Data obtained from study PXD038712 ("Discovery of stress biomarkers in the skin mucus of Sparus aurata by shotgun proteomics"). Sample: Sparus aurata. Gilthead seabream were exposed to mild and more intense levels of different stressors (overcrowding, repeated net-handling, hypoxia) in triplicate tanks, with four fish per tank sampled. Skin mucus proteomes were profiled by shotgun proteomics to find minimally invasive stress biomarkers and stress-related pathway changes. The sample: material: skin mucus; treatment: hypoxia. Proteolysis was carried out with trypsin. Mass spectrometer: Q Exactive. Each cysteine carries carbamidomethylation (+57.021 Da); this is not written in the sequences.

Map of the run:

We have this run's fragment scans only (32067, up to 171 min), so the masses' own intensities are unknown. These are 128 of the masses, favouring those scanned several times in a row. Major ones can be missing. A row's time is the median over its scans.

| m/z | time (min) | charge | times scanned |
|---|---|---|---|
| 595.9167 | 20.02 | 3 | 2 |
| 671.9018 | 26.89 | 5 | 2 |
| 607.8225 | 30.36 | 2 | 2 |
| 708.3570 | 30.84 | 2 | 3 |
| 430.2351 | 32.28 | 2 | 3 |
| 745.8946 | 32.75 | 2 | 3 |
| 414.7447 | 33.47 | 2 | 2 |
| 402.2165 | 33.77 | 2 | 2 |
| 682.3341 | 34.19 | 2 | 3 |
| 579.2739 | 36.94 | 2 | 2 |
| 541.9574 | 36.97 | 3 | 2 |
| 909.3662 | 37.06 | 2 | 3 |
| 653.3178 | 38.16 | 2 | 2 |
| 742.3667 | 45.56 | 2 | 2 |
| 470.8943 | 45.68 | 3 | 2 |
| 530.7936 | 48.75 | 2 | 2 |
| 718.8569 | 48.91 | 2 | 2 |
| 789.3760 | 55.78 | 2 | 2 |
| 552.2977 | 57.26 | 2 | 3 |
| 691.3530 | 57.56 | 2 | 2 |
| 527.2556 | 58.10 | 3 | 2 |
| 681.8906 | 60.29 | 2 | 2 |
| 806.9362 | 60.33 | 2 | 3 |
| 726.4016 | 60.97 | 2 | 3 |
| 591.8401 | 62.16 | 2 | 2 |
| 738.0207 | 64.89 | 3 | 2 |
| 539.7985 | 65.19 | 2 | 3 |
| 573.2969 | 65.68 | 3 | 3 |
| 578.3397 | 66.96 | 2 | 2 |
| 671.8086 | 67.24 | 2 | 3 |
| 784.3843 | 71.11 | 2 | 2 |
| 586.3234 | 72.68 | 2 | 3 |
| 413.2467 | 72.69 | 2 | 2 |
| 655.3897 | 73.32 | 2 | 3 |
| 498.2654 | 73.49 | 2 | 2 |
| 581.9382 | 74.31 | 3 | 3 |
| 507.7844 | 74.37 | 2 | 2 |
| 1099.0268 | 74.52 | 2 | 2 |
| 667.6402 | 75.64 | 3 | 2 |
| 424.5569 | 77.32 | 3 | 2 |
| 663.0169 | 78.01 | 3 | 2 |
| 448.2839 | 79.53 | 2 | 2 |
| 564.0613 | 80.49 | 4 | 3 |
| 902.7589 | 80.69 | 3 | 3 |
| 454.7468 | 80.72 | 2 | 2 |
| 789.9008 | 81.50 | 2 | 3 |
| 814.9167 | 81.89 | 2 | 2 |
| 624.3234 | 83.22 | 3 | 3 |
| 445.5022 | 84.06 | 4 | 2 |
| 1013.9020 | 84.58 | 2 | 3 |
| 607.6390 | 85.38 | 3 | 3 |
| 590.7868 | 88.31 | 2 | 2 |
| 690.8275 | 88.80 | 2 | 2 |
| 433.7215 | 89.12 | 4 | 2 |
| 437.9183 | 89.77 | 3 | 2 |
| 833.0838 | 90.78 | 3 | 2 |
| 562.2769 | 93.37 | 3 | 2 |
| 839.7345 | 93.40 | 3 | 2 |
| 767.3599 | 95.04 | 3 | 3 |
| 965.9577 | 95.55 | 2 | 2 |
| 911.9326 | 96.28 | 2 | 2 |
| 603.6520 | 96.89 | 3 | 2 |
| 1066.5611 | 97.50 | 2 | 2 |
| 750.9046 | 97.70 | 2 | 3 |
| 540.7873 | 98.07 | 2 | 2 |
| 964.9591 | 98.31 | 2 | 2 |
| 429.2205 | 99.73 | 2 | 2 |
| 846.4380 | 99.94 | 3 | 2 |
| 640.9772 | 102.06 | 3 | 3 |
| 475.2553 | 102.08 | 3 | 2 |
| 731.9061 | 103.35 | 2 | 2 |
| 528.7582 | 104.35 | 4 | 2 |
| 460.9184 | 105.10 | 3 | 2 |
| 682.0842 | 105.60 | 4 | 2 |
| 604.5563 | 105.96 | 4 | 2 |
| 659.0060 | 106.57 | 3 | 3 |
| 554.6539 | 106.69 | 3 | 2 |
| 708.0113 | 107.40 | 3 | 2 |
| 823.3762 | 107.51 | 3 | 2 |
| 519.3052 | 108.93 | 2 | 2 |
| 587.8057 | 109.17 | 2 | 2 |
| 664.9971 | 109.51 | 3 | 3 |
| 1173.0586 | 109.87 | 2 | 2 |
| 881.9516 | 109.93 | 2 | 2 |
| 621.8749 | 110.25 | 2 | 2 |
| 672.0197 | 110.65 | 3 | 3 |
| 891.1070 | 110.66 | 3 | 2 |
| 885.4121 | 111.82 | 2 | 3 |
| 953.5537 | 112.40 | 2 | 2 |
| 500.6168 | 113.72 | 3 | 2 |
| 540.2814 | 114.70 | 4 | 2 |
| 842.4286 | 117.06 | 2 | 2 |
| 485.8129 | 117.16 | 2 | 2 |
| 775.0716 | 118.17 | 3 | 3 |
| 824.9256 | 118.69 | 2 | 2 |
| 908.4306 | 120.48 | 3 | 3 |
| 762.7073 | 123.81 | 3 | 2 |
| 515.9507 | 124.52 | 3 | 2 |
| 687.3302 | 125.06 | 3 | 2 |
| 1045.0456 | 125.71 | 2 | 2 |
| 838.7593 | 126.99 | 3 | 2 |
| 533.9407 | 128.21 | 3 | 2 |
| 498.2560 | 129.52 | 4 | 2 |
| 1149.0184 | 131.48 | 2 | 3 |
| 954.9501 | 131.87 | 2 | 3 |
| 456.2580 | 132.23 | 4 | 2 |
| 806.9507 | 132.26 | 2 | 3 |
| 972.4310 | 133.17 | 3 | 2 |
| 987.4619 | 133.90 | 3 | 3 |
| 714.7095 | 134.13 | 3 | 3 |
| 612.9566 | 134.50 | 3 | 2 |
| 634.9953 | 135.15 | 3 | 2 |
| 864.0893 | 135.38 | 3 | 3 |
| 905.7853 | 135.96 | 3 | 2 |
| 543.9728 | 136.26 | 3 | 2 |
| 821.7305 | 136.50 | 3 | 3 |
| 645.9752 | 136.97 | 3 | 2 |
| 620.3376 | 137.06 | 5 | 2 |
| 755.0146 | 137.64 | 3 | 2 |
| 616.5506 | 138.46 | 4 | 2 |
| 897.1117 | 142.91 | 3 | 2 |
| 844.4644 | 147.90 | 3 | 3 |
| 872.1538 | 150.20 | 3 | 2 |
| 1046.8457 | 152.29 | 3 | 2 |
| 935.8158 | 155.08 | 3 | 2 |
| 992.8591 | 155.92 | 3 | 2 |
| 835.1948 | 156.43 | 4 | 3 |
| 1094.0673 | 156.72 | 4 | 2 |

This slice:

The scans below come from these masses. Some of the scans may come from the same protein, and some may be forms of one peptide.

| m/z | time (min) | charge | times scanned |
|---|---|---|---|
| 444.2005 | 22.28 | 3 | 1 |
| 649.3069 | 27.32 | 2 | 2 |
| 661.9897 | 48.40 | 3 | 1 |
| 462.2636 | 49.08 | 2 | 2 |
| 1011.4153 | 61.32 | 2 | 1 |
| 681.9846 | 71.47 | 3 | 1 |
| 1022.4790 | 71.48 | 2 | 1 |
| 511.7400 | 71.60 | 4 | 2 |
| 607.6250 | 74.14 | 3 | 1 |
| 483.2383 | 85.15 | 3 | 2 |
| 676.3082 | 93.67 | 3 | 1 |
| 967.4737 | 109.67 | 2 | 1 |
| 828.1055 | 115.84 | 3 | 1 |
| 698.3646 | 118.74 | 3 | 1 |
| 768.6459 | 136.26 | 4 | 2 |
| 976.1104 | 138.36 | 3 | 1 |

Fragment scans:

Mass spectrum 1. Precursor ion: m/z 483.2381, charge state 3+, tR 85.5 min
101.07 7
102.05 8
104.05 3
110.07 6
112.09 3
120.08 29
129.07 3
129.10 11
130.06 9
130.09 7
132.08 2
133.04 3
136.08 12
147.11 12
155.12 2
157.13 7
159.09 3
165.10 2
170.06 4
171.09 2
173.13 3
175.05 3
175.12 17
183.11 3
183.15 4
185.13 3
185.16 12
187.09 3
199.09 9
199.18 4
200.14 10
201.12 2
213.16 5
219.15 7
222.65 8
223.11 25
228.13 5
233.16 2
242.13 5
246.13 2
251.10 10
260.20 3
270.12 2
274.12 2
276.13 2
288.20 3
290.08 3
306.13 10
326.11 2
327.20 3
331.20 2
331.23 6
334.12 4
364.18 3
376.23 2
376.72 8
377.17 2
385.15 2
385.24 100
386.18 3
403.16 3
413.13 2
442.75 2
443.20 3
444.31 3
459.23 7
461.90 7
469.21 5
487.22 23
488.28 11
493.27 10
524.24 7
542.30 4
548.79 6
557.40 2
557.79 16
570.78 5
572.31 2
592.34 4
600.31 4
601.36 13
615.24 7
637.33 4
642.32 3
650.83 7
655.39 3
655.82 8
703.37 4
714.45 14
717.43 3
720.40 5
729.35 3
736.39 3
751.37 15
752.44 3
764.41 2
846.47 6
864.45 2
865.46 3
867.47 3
Top hit: M(ox)WETDPLDRIR (prob. 99%)
Peaks accounted for:
* 385.24 = y6++
* 175.12 = y1
* 557.79 = y9++
* 306.13 = a2
* 493.27 = y8++
* 222.65 = y3++
* 102.05 = Imm-E
* 376.72 = y6-NH3++
* 461.90 = p-CH4SO+++
* 615.24 = b5-CH4SO
* 650.83 = y10++
* 548.79 = y9-H2O++
* 542.30 = y4-NH3
* 334.12 = b2
* 867.47 = y7-NH3
* 752.44 = y6-NH3
* 159.09 = Imm-W
* 642.32 = y10-NH3++
* 655.39 = y5-NH3
* 112.09 = Imm-R-NH3
* 104.05 = Imm-M
* 288.20 = y2
* 270.12 = b2-CH4SO
* 442.75 = y7++
* 376.23 = y6-H2O++

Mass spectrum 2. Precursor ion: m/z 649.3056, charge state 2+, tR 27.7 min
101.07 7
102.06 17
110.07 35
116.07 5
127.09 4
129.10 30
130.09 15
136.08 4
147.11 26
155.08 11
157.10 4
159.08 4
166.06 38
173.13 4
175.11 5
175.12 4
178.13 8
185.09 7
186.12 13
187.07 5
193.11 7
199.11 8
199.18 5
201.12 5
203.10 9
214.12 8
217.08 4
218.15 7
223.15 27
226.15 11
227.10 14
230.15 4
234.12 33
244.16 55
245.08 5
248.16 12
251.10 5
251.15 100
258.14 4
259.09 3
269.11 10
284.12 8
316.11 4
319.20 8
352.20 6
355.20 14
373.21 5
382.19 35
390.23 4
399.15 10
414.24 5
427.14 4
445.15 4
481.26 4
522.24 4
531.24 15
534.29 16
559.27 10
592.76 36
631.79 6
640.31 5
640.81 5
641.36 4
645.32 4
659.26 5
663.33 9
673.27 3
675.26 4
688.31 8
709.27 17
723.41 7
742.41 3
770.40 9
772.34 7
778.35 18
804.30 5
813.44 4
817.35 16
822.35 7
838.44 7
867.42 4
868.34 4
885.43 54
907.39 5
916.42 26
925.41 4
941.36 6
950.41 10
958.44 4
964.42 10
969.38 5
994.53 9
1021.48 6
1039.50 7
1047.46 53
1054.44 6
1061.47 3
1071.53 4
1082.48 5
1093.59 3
Top hit: LHMVEEGEEPK (prob. 99%)
Peaks accounted for:
* 251.15 = b2
* 244.16 = y2
* 1047.46 = y9
* 592.76 = y10++
* 110.07 = Imm-H
* 382.19 = b3
* 129.10 = y1-H2O
* 223.15 = a2
* 916.42 = y8
* 147.11 = y1
* 778.35 = b7-H2O
* 102.06 = Imm-E
* 817.35 = y7
* 130.09 = y1-NH3
* 355.20 = y3-H2O
* 227.10 = internal EP
* 226.15 = y2-H2O
* 269.11 = internal HM
* 559.27 = y5
* 688.31 = y6
* 199.11 = internal EP-CO
* 1054.44 = b9
* 907.39 = b8-H2O
* 373.21 = y3
* 187.07 = internal EG
* 316.11 = internal EEG
* 481.26 = b4
* 925.41 = b8
* 445.15 = internal EEGE
* 159.08 = internal EG-CO
* 259.09 = internal EE

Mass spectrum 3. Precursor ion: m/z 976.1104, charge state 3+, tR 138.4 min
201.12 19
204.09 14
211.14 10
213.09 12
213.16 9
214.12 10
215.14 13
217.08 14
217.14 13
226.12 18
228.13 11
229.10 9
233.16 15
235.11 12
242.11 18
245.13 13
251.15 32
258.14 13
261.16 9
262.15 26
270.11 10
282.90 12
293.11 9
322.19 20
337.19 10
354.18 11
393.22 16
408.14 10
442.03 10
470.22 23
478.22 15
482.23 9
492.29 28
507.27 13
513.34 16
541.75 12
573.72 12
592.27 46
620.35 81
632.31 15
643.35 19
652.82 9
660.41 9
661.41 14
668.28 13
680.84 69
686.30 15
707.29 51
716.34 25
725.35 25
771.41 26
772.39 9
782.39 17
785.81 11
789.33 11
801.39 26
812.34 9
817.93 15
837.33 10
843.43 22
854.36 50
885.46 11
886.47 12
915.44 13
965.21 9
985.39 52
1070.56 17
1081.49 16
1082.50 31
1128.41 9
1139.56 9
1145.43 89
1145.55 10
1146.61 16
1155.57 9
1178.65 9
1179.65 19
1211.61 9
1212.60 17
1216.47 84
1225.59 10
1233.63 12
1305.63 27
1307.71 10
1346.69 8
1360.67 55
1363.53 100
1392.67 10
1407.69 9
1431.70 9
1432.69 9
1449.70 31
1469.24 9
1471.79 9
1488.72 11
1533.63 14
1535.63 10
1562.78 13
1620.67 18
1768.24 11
Top hit: IHAAVQPGSLDSESGIFACMFDNSESR picked at isotope +1 (prob. 99%)
Peaks accounted for:
* 1363.53 = y11
* 1145.43 = y9
* 1216.47 = y10
* 620.35 = b6
* 985.39 = y8
* 707.29 = y6
* 854.36 = y7
* 592.27 = y5
* 251.15 = b2
* 1449.70 = b15
* 492.29 = b5
* 1305.63 = b13
* 262.15 = y2
* 716.34 = b15-H2O++
* 725.35 = b15++
* 470.22 = internal PGSLD
* 322.19 = b3
* 201.12 = internal SL
* 226.12 = internal QP
* 1620.67 = y14
* 242.11 = internal PGS
* 393.22 = b4
* 478.22 = y4
* 233.16 = internal IF-CO
* 217.08 = internal SE
* 1533.63 = y13
* 1562.78 = b16
* 258.14 = internal GSL
* 228.13 = internal VQ
* 837.33 = y7-NH3
* 1392.67 = b14
* 1128.41 = y9-NH3
* 261.16 = internal IF

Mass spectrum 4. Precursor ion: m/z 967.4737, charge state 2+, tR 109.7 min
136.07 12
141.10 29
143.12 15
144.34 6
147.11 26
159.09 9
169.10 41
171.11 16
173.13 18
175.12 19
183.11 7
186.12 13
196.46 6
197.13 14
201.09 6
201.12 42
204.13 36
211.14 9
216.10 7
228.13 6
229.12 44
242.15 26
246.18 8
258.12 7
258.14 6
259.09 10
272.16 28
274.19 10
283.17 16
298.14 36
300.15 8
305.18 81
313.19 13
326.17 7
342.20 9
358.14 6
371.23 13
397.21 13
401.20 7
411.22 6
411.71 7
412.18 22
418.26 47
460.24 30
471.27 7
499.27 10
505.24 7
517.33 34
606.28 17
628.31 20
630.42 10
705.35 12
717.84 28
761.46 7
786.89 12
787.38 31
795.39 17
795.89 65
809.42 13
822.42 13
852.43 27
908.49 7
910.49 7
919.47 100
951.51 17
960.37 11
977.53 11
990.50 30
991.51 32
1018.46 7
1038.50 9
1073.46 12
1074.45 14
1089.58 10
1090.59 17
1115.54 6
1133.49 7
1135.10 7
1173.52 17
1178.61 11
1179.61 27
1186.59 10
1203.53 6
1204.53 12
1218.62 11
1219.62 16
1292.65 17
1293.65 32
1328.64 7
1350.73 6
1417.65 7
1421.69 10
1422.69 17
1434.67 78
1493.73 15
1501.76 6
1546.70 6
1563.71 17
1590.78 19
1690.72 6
Top hit: SIAVEPGNQWFVTGSADR (prob. 99%)
Peaks accounted for:
* 1434.67 = y13
* 201.12 = b2
* 272.16 = b3
* 717.84 = y13++
* 175.12 = y1
* 173.13 = a2
* 606.28 = y6
* 1563.71 = y14
* 371.23 = b4
* 705.35 = y7
* 1038.50 = y9
* 159.09 = Imm-W
* 505.24 = y5
* 183.11 = b2-H2O
* 1417.65 = y13-NH3
* 1546.70 = y14-NH3

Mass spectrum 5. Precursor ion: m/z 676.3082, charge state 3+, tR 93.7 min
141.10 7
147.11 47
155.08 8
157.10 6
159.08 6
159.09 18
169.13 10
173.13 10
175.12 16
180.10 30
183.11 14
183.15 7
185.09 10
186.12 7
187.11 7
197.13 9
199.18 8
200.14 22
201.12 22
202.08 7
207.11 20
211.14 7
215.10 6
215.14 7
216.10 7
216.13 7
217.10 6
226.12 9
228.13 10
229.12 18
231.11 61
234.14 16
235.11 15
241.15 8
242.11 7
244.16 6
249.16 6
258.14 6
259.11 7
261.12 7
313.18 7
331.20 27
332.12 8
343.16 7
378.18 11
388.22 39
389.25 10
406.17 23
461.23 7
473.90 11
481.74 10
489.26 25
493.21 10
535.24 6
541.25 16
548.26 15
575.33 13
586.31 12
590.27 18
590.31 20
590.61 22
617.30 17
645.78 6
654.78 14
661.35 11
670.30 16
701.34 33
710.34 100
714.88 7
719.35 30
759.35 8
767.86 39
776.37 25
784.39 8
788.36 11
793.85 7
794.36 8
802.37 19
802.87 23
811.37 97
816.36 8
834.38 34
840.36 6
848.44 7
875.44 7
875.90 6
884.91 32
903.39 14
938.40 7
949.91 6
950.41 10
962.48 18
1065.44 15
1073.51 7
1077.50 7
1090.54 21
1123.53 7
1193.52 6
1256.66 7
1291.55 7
Top hit: (pyro)-QFFSDWRDKDETTGPSK (prob. 99%)
Peaks accounted for:
* 710.34 = y12++
* 811.37 = y14++
* 231.11 = a2
* 147.11 = y1
* 388.22 = y4
* 767.86 = y13++
* 834.38 = y8
* 884.91 = y15++
* 719.35 = y7
* 331.20 = y3
* 489.26 = y5
* 406.17 = b3
* 802.87 = y14-NH3++
* 590.61 = y15+++ isotope
* 207.11 = internal FS-CO
* 590.31 = y6
* 802.37 = y14-H2O++
* 590.27 = y15+++
* 962.48 = y9
* 159.09 = Imm-W
* 617.30 = y11++
* 541.25 = y14+++
* 234.14 = y2
* 670.30 = p-H2O+++
* 235.11 = internal FS
* 1065.44 = b8
* 654.78 = b10++
* 586.31 = internal WRDK
* 378.18 = a3
* 481.74 = y9++
* 950.41 = b7
* 185.09 = internal PS
* 493.21 = b4
* 816.36 = y8-H2O
* 155.08 = internal GP
* 242.11 = internal GPS
* 1077.50 = y10
* 216.13 = y2-H2O
* 313.18 = y3-H2O
* 259.11 = b2
* 343.16 = internal TGPS
* 840.36 = b14-NH3++
* 159.08 = internal TG
* 875.90 = y15-H2O++
* 1193.52 = b9
* 157.10 = y3-H2O++
* 217.10 = internal FS-H2O
* 645.78 = b10-H2O++

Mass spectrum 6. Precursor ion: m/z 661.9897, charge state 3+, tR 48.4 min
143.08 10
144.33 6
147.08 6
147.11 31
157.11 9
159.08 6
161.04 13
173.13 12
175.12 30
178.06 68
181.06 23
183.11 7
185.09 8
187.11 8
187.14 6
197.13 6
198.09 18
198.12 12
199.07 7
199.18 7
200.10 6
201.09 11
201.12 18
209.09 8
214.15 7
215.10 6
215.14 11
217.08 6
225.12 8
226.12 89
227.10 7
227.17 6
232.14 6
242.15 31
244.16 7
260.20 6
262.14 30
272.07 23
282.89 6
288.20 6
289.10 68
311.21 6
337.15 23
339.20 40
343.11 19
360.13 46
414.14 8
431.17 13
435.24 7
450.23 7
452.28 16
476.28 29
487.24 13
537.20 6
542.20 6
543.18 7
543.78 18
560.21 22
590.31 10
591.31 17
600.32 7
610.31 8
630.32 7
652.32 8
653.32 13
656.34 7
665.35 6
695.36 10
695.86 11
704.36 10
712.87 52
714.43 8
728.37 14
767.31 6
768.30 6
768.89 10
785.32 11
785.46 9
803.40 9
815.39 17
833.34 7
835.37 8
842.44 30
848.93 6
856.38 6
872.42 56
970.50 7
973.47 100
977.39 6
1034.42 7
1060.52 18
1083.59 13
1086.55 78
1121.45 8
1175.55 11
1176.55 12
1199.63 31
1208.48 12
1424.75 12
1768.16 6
Top hit: CQAAEPQIITGSHDSTIR (prob. 99%)
Peaks accounted for:
* 973.47 = y9
* 226.12 = internal PQ
* 1086.55 = y10
* 289.10 = b2
* 872.42 = y8
* 712.87 = y13++
* 360.13 = b3
* 339.20 = internal PQI
* 1199.63 = y11
* 242.15 = internal QI
* 175.12 = y1
* 476.28 = y4
* 272.07 = b2-NH3
* 560.21 = b5
* 343.11 = b3-NH3
* 543.78 = y10++
* 591.31 = y5
* 815.39 = y7
* 452.28 = internal PQII
* 728.37 = y6
* 431.17 = b4
* 487.24 = y9++
* 198.12 = internal PQ-CO
* 1424.75 = y13
* 201.09 = internal AE
* 785.32 = b7
* 215.14 = internal IT
* 143.08 = internal AA
* 704.36 = y13-NH3++
* 157.11 = y1-H2O
* 209.09 = internal EP-H2O
* 414.14 = b4-NH3
* 199.18 = internal II-CO
* 214.15 = internal QI-CO
* 600.32 = y11++
* 543.18 = b5-NH3
* 227.10 = internal EP
* 159.08 = internal TG
* 288.20 = y2
* 187.14 = internal IT-CO
* 227.17 = internal II
* 200.10 = internal QA
* 542.20 = b5-H2O
* 197.13 = internal IT-H2O
* 768.30 = b7-NH3
* 767.31 = b7-H2O

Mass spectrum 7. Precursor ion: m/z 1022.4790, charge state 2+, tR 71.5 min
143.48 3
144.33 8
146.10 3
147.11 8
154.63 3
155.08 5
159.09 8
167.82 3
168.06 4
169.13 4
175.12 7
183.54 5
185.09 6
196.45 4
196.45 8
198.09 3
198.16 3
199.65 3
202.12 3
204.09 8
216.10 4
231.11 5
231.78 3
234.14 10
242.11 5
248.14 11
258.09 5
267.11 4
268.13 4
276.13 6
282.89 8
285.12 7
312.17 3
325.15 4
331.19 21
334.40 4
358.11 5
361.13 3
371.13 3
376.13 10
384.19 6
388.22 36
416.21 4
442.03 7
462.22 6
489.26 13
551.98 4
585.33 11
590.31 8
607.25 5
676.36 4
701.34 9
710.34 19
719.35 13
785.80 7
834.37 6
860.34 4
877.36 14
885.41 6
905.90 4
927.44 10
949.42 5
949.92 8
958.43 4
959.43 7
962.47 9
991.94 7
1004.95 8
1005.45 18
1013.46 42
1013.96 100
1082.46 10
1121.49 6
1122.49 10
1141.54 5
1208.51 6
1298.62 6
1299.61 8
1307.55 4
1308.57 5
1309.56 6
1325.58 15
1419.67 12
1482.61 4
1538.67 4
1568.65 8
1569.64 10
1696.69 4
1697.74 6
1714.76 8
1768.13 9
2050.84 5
Relative to scan 5, the neutral mass is about 17.04 Da heavier. Recurring here: scan 5's y3, y4, y5, y6, y7, y8, y9 and y12++. Moved by the same mass: that scan's b8 to 1082.46.
Top hit: QFFSDWRDKDETTGPSK (prob. 99%)
Peaks accounted for:
* 1013.96 = p-NH3++
* 1013.46 = p-H2O++
* 388.22 = y4
* 331.19 = y3
* 710.34 = y12++
* 1325.58 = b10
* 719.35 = y7
* 489.26 = y5
* 1419.67 = y12
* 248.14 = a2
* 234.14 = y2
* 1082.46 = b8
* 701.34 = y7-H2O
* 962.47 = y9
* 590.31 = y6
* 159.09 = Imm-W
* 949.92 = y16-NH3++
* 147.11 = y1
* 185.09 = internal PS
* 276.13 = b2
* 834.37 = y8
* 607.25 = b5-H2O
* 155.08 = internal GP
* 949.42 = b16++
* 242.11 = internal GPS
* 905.90 = b15++
* 958.43 = y16++

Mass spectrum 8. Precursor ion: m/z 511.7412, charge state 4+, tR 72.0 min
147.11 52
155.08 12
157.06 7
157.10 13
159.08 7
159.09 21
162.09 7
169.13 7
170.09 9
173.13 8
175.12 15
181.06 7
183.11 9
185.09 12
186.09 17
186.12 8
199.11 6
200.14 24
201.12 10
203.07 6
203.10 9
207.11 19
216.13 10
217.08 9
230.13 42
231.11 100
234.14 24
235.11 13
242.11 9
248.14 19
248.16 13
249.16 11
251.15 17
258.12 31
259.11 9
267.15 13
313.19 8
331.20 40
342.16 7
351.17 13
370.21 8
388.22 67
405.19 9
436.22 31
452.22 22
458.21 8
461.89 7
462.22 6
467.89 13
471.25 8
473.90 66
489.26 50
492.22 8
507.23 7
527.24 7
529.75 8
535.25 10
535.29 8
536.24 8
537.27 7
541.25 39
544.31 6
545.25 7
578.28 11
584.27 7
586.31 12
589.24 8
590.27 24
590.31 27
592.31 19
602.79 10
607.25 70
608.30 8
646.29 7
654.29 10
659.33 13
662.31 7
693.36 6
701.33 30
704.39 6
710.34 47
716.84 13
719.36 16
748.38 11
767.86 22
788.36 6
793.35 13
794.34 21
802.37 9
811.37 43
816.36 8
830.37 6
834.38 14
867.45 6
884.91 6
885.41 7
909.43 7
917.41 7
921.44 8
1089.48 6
The same neutral mass as scan 7, in a different charge state. Shared peaks include scan 7's y2, y3, y4, y5, y6, y7, y8 and y12++.
Top hit: QFFSDWRDKDETTGPSK (prob. 99%)
Peaks accounted for:
* 607.25 = b5-H2O
* 388.22 = y4
* 473.90 = y12+++
* 147.11 = y1
* 489.26 = y5
* 710.34 = y12++
* 811.37 = y14++
* 331.20 = y3
* 541.25 = y14+++
* 258.12 = b2-H2O
* 590.31 = y6
* 234.14 = y2
* 590.27 = y15+++
* 767.86 = y13++
* 159.09 = Imm-W
* 248.14 = a2
* 207.11 = internal FS-CO
* 719.36 = y7
* 834.38 = y8
* 157.10 = y3-H2O++
* 235.11 = internal FS
* 586.31 = internal WRDK
* 155.08 = internal GP
* 185.09 = internal PS
* 216.13 = y2-H2O
* 654.29 = b10-H2O++
* 259.11 = b2-NH3
* 405.19 = b3-H2O
* 242.11 = internal GPS
* 802.37 = y14-H2O++
* 203.10 = internal TT
* 492.22 = b4-H2O
* 370.21 = y4-H2O
* 313.19 = y3-H2O
* 458.21 = internal DWR
* 471.25 = y5-H2O
* 608.30 = y11-H2O++
* 507.23 = p-H2O++++
* 159.08 = internal TG
* 885.41 = y15++ isotope
* 545.25 = internal SDWR
* 203.07 = internal SD
* 884.91 = y15++

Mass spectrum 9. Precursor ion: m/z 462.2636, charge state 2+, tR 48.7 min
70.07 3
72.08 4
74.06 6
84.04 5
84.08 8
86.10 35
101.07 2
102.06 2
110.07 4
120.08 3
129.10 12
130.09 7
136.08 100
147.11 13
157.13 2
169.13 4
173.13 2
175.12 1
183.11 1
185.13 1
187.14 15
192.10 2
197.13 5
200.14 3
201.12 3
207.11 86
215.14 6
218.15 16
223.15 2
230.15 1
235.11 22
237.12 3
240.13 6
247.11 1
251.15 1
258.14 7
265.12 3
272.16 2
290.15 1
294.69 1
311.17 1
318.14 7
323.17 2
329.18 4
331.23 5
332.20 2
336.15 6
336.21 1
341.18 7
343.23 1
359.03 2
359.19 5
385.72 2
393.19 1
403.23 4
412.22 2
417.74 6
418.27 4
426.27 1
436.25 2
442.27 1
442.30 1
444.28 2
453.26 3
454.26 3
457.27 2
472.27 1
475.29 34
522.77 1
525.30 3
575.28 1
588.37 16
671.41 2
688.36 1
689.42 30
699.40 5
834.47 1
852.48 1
Top hit: AYTIGSIAK (prob. 99%)
Peaks accounted for:
* 136.08 = Imm-Y
* 207.11 = a2
* 86.10 = Imm-L/I
* 475.29 = y5
* 689.42 = y7
* 235.11 = b2
* 218.15 = y2
* 588.37 = y6
* 187.14 = internal TI-CO
* 147.11 = y1
* 129.10 = y1-H2O
* 84.08 = Imm-K-NH3
* 318.14 = b3-H2O
* 258.14 = internal IGS
* 130.09 = y1-NH3
* 417.74 = y8-H2O++
* 74.06 = Imm-T
* 240.13 = internal IGS-H2O
* 215.14 = internal TI
* 336.15 = b3
* 331.23 = y3
* 197.13 = internal TI-H2O
* 359.19 = internal TIGS
* 329.18 = internal GSIA
* 418.27 = y4
* 265.12 = internal YT
* 200.14 = y2-H2O
* 237.12 = internal YT-CO
* 453.26 = p-H2O++
* 201.12 = y2-NH3
* 272.16 = internal TIG
* 671.41 = y7-H2O
* 157.13 = internal IA-CO
* 457.27 = y5-H2O
* 834.47 = y8-H2O
* 247.11 = internal YT-H2O
* 336.21 = y7-H2O++
* 294.69 = y6++
* 688.36 = b7-H2O
* 185.13 = internal IA
* 575.28 = b6-H2O
* 852.48 = y8

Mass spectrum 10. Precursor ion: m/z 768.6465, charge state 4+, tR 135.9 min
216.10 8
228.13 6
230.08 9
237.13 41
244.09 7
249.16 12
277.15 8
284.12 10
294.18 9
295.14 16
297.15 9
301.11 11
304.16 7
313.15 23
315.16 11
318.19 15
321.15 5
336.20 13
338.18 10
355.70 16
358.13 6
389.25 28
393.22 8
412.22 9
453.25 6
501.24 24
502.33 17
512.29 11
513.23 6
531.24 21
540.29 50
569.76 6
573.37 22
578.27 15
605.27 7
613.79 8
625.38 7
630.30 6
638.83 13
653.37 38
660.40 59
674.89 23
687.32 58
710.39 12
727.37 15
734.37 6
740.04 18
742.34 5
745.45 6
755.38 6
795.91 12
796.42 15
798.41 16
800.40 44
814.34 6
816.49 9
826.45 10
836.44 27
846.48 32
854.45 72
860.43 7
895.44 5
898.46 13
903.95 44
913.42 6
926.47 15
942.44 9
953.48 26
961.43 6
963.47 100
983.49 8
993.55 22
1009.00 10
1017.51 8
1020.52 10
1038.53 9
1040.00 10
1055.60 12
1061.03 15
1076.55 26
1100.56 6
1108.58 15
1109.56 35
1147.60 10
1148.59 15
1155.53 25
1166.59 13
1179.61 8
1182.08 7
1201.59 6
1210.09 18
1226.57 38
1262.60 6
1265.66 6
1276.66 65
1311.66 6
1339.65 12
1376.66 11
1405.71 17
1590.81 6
Top hit: HVVGFLGGSPSQVSEGKEPADFWSALGGKK (prob. 99%)
Peaks accounted for:
* 854.45 = b9
* 1276.66 = y12
* 660.40 = y7
* 540.29 = b5
* 903.95 = y17++
* 237.13 = b2
* 653.37 = b6
* 1109.56 = y21++
* 846.48 = y8
* 389.25 = y4
* 836.44 = b9-H2O
* 953.48 = y18++
* 313.15 = internal PSQ
* 993.55 = y9
* 573.37 = y6
* 740.04 = y21+++
* 1210.09 = y24++
* 1405.71 = y13
* 502.33 = y5
* 355.70 = b7++
* 295.14 = internal PSQ-H2O
* 1061.03 = y20++
* 318.19 = b3-H2O
* 796.42 = y15++ isotope
* 1108.58 = y10
* 638.83 = y12++
* 336.20 = b3
* 1166.59 = b12
* 795.91 = y15++
* 710.39 = b7
* 315.16 = internal SQV
* 512.29 = a5
* 1009.00 = y19-NH3++
* 284.12 = internal PAD
* 1020.52 = b11-H2O
* 1040.00 = b21++
* 826.45 = a9
* 297.15 = internal SQV-H2O
* 1038.53 = b11
* 412.22 = internal PSQV
* 1017.51 = y19++
* 216.10 = internal SQ
* 393.22 = b4
* 1179.61 = y11
* 860.43 = y16++
* 625.38 = a6
* 304.16 = internal VGF
* 1265.66 = b13
* 228.13 = internal QV
* 1100.56 = y21-H2O++
* 1201.59 = y24-NH3++
* 1590.81 = y15
* 895.44 = y17-NH3++

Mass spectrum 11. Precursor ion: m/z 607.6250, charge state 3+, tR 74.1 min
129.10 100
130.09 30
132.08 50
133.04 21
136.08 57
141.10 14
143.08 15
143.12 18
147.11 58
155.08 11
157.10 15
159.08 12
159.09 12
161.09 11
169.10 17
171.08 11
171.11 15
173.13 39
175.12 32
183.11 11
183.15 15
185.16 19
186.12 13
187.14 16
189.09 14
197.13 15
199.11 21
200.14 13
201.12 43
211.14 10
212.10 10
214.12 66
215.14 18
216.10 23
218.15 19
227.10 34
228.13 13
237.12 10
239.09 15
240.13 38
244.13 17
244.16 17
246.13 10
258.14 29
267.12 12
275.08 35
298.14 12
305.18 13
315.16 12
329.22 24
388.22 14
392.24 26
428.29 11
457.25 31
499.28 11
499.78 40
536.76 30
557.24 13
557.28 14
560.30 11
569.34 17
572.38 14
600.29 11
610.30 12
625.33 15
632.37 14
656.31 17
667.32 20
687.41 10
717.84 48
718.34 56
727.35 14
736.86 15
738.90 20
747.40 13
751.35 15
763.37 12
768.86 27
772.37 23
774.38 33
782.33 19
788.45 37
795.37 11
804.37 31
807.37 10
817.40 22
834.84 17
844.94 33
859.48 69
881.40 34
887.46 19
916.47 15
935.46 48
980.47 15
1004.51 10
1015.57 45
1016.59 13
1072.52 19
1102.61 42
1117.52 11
Top hit: GGVASGFQHVVTNDM(ox)SAK (prob. 99%)
Peaks accounted for:
* 129.10 = y1-H2O
* 214.12 = b3
* 147.11 = y1
* 201.12 = y2-NH3
* 881.40 = y8
* 804.37 = y15++
* 130.09 = y1-NH3
* 768.86 = y14++
* 772.37 = y15-CH4SO++
* 817.40 = y8-CH4SO
* 218.15 = y2
* 782.33 = y7
* 916.47 = y9-CH4SO
* 980.47 = y9
* 736.86 = y14-CH4SO++
* 388.22 = y4-CH4SO
* 186.12 = a3
* 305.18 = y3
* 200.14 = y2-H2O
* 1117.52 = y10
* 795.37 = y15-H2O++

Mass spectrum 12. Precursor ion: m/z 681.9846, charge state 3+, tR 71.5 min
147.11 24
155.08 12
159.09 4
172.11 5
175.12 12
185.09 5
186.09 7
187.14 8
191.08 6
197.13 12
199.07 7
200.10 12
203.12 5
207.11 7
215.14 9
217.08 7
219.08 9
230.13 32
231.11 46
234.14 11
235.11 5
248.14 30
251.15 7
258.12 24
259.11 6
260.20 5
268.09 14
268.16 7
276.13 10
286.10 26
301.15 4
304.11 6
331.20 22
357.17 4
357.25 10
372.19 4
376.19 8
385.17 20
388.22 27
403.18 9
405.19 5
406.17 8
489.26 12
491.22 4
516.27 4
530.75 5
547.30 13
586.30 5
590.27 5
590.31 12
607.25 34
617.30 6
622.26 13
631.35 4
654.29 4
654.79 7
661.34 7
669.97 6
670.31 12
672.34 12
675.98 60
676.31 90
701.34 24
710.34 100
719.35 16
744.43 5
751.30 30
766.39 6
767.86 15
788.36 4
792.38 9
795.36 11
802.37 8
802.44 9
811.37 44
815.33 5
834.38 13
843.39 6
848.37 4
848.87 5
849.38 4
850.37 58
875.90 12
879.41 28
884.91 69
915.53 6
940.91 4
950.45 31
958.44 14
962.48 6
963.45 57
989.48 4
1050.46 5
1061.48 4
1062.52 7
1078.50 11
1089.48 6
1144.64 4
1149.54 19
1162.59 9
The same neutral mass as scan 8, in a different charge state. Recurring here: scan 8's y6, y7, y8, y12++, y13++, y14++, y15++ and y15+++.
Top hit: QFFSDWRDKDETTGPSK (prob. 99%)
Peaks accounted for:
* 710.34 = y12++
* 676.31 = p-NH3+++
* 884.91 = y15++
* 675.98 = p-H2O+++
* 811.37 = y14++
* 607.25 = b5-H2O
* 248.14 = a2
* 388.22 = y4
* 147.11 = y1
* 701.34 = y7-H2O
* 258.12 = b2-H2O
* 331.20 = y3
* 719.35 = y7
* 767.86 = y13++
* 958.44 = y16++
* 834.38 = y8
* 489.26 = y5
* 875.90 = y15-H2O++
* 590.31 = y6
* 155.08 = internal GP
* 234.14 = y2
* 276.13 = b2
* 406.17 = b3-NH3
* 802.37 = y14-H2O++
* 654.79 = b10-NH3++
* 207.11 = internal FS-CO
* 617.30 = y11++
* 259.11 = b2-NH3
* 962.48 = y9
* 586.30 = internal WRDK
* 235.11 = internal FS
* 590.27 = y15+++
* 848.87 = b14-NH3++
* 405.19 = b3-H2O
* 185.09 = internal PS
* 940.91 = b16-NH3++
* 159.09 = Imm-W
* 357.17 = internal TTGP
* 848.37 = b14-H2O++
* 654.29 = b10-H2O++

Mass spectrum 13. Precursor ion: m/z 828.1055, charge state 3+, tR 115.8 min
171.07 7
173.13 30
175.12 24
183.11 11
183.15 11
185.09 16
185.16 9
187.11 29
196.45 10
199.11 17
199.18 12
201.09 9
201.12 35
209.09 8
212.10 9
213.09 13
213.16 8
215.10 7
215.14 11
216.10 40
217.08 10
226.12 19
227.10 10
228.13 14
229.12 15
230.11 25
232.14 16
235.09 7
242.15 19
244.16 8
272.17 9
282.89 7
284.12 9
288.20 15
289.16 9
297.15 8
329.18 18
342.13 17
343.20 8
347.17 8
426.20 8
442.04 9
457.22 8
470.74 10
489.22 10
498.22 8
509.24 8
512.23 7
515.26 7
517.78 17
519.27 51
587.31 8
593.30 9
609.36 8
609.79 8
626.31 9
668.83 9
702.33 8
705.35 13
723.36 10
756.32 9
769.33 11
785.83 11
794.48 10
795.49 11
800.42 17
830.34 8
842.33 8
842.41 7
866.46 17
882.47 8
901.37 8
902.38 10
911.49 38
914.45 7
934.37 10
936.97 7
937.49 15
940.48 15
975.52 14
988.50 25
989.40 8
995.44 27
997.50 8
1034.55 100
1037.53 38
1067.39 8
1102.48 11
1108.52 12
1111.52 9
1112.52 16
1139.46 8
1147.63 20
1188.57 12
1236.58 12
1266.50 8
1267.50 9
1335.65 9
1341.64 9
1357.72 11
Top hit: DKGYSNTTQIQVLPAGAETTLFK (prob. 90%)
Peaks accounted for:
* 1034.55 = y10
* 995.44 = b9
* 1147.63 = y11
* 226.12 = b2-H2O
* 517.78 = y10++
* 866.46 = y8
* 937.49 = y9
* 1108.52 = b10
* 1236.58 = b11
* 1357.72 = y13-NH3
* 227.10 = b2-NH3
* 489.22 = b9-H2O++
* 1335.65 = b12
* 284.12 = b3-NH3
* 609.36 = y5
* 343.20 = internal TQI
* 498.22 = b9++
* 426.20 = internal PAGAE
* 297.15 = internal PAGA
* 609.79 = b11-H2O++

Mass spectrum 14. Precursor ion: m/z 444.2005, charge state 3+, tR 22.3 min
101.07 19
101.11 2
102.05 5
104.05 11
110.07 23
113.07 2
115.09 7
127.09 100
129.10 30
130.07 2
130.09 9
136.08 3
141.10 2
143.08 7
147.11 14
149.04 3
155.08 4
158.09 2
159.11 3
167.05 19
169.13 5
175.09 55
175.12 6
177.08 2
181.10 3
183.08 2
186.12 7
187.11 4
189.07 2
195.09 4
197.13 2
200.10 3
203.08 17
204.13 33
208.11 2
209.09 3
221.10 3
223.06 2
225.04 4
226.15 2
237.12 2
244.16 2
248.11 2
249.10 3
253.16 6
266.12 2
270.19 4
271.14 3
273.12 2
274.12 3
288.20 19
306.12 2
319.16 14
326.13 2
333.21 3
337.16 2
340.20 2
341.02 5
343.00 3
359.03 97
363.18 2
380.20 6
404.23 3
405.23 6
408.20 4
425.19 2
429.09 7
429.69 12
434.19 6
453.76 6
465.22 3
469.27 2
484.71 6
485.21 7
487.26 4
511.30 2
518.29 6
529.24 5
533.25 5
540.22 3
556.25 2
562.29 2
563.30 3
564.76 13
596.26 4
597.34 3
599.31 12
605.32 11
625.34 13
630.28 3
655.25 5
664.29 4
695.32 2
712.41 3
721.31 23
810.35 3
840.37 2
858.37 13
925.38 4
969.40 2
Top hit: AMAAQHGMVDDGK (prob. 99%)
Peaks accounted for:
* 175.09 = a2
* 204.13 = y2
* 129.10 = y1-H2O
* 110.07 = Imm-H
* 721.31 = y7
* 101.07 = Imm-Q
* 203.08 = b2
* 319.16 = y3
* 147.11 = y1
* 564.76 = y11++
* 858.37 = y8
* 429.69 = y8++
* 104.05 = Imm-M
* 130.09 = y1-NH3
* 485.21 = y9-NH3++
* 186.12 = y2-H2O
* 434.19 = y4
* 484.71 = y9-H2O++
* 529.24 = y10++
* 533.25 = y5
* 408.20 = internal AAQH
* 187.11 = y2-NH3
* 664.29 = y6
* 271.14 = internal AAQ
* 274.12 = b3
* 630.28 = y12++
* 337.16 = internal AQH
* 969.40 = y9-NH3
* 556.25 = y11-NH3++
* 840.37 = y8-H2O
* 425.19 = internal HGMV
* 101.11 = Imm-K
* 326.13 = internal HGM

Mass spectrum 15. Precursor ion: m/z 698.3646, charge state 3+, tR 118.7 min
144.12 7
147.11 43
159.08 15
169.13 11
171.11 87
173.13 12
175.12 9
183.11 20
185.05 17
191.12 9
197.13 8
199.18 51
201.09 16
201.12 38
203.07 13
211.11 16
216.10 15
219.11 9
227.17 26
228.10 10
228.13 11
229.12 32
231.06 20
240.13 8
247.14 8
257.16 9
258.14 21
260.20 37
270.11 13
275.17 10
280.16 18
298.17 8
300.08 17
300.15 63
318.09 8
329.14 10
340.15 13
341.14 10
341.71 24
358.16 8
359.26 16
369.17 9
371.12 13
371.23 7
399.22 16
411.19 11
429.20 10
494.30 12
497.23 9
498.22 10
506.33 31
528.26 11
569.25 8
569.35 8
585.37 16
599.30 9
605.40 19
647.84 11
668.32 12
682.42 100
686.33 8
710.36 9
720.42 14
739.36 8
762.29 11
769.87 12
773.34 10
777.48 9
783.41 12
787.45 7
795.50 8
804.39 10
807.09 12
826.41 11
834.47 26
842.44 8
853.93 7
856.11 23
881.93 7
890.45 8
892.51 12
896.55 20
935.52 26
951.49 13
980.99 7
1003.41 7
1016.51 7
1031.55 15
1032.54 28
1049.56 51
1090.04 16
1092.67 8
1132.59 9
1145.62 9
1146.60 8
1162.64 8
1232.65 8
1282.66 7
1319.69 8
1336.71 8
Top hit: AVEVEASASSLNTNDVFVLK (prob. 99%)
Peaks accounted for:
* 171.11 = b2
* 300.15 = b3
* 1049.56 = y9
* 147.11 = y1
* 260.20 = y2
* 506.33 = y4
* 1032.54 = y9-NH3
* 935.52 = y8
* 834.47 = y7
* 605.40 = y5
* 359.26 = y3
* 399.22 = b4
* 1031.55 = y9-H2O
* 720.42 = y6
* 340.15 = internal EVE-H2O
* 668.32 = b7-H2O
* 783.41 = y15++
* 528.26 = b5
* 429.20 = internal EVEA
* 329.14 = internal NDV
* 599.30 = b6
* 1145.62 = y10-NH3
* 739.36 = b8-H2O
* 1336.71 = y12
* 1319.69 = y12-NH3
* 686.33 = b7
* 1162.64 = y10
* 358.16 = internal EVE
* 1232.65 = y11-NH3
* 371.23 = a4

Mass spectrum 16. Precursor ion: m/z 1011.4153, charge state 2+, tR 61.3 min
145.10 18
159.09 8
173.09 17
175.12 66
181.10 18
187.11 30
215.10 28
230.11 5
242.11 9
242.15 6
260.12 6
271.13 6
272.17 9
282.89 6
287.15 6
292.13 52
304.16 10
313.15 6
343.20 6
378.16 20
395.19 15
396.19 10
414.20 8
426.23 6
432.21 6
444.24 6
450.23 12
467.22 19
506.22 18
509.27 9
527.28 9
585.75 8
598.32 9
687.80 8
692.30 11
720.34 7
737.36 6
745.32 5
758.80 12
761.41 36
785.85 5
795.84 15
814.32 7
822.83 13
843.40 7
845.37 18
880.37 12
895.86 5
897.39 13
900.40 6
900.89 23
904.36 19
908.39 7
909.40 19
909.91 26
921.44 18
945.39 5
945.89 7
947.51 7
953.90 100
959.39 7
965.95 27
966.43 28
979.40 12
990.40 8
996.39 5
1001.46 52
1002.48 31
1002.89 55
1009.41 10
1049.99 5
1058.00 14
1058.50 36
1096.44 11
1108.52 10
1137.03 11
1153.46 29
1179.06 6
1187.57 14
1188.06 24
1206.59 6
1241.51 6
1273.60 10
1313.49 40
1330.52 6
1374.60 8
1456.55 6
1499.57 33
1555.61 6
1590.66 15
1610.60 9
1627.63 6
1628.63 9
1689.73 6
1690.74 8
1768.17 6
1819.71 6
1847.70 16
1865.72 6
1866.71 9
Top hit: DVYQWCGSECNRYER (prob. 99%)
Peaks accounted for:
* 953.90 = y14++
* 175.12 = y1
* 1002.89 = p-NH3++
* 292.13 = internal YQ
* 1313.49 = y10-NH3
* 1499.57 = y11-NH3
* 187.11 = a2
* 1153.46 = y9-NH3
* 215.10 = b2
* 378.16 = b3
* 904.36 = y13++
* 467.22 = y3
* 506.22 = b4
* 1847.70 = b14
* 897.39 = y6
* 822.83 = y12++
* 880.37 = y6-NH3
* 758.80 = y11++
* 1096.44 = y8-NH3
* 692.30 = b5
* 1009.41 = y7-NH3
* 304.16 = y2
* 1628.63 = y12-NH3 isotope
* 585.75 = y9++
* 159.09 = Imm-W
* 814.32 = y12-NH3++
* 720.34 = y5-NH3
* 945.89 = y14-NH3++ isotope
* 1627.63 = y12-NH3
* 1555.61 = b12
* 737.36 = y5
* 1330.52 = y10
* 1819.71 = a14
* 895.86 = y13-NH3++
* 945.39 = y14-NH3++
* 996.39 = b8

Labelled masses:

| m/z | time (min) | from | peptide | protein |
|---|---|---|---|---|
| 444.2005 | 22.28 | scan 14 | AMAAQHGMVDDGK | scinlb |
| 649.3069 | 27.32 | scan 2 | LHMVEEGEEPK | scinlb |
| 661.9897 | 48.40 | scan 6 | CQAAEPQIITGSHDSTIR | PLRG1 |
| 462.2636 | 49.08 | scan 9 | AYTIGSIAK | scinlb |
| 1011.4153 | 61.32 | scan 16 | DVYQWCGSECNRYER | scinlb |
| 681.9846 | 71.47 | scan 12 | QFFSDWRDKDETTGPSK | scinlb |
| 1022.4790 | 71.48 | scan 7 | QFFSDWRDKDETTGPSK | scinlb |
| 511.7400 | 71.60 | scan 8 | QFFSDWRDKDETTGPSK | scinlb |
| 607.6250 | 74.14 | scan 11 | GGVASGFQHVVTNDM(ox)SAK | scinlb |
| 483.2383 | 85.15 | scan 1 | M(ox)WETDPLDRIR | scinlb |
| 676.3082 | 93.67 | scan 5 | (pyro)-QFFSDWRDKDETTGPSK | scinlb |
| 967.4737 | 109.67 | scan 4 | SIAVEPGNQWFVTGSADR | PLRG1 |
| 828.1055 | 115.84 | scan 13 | DKGYSNTTQIQVLPAGAETTLFK | scinlb |
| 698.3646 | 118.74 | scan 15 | AVEVEASASSLNTNDVFVLK | scinlb |
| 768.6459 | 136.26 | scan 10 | HVVGFLGGSPSQVSEGKEPADFWSALGGKK | scinlb |
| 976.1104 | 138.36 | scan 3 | IHAAVQPGSLDSESGIFACMFDNSESR picked at isotope +1 | PLRG1 |

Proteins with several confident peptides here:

- Scans 1, 2, 5, 7, 8, 9, 10, 11, 12, 13, 14, 15 and 16: 10 peptides of Scinderin like b (scinlb, A0A671XSP4). These scans cover residues 125-142, 178-192, 213-223, 323-371, 387-399, 533-552, 575-604 and 718-728 of its 731 residues.
- Scans 3, 4 and 6: 3 peptides of Pleiotropic regulator 1 (PLRG1, A0A671XIP9). These scans cover residues 205-222, 334-351 and 446-472 of its 510 residues.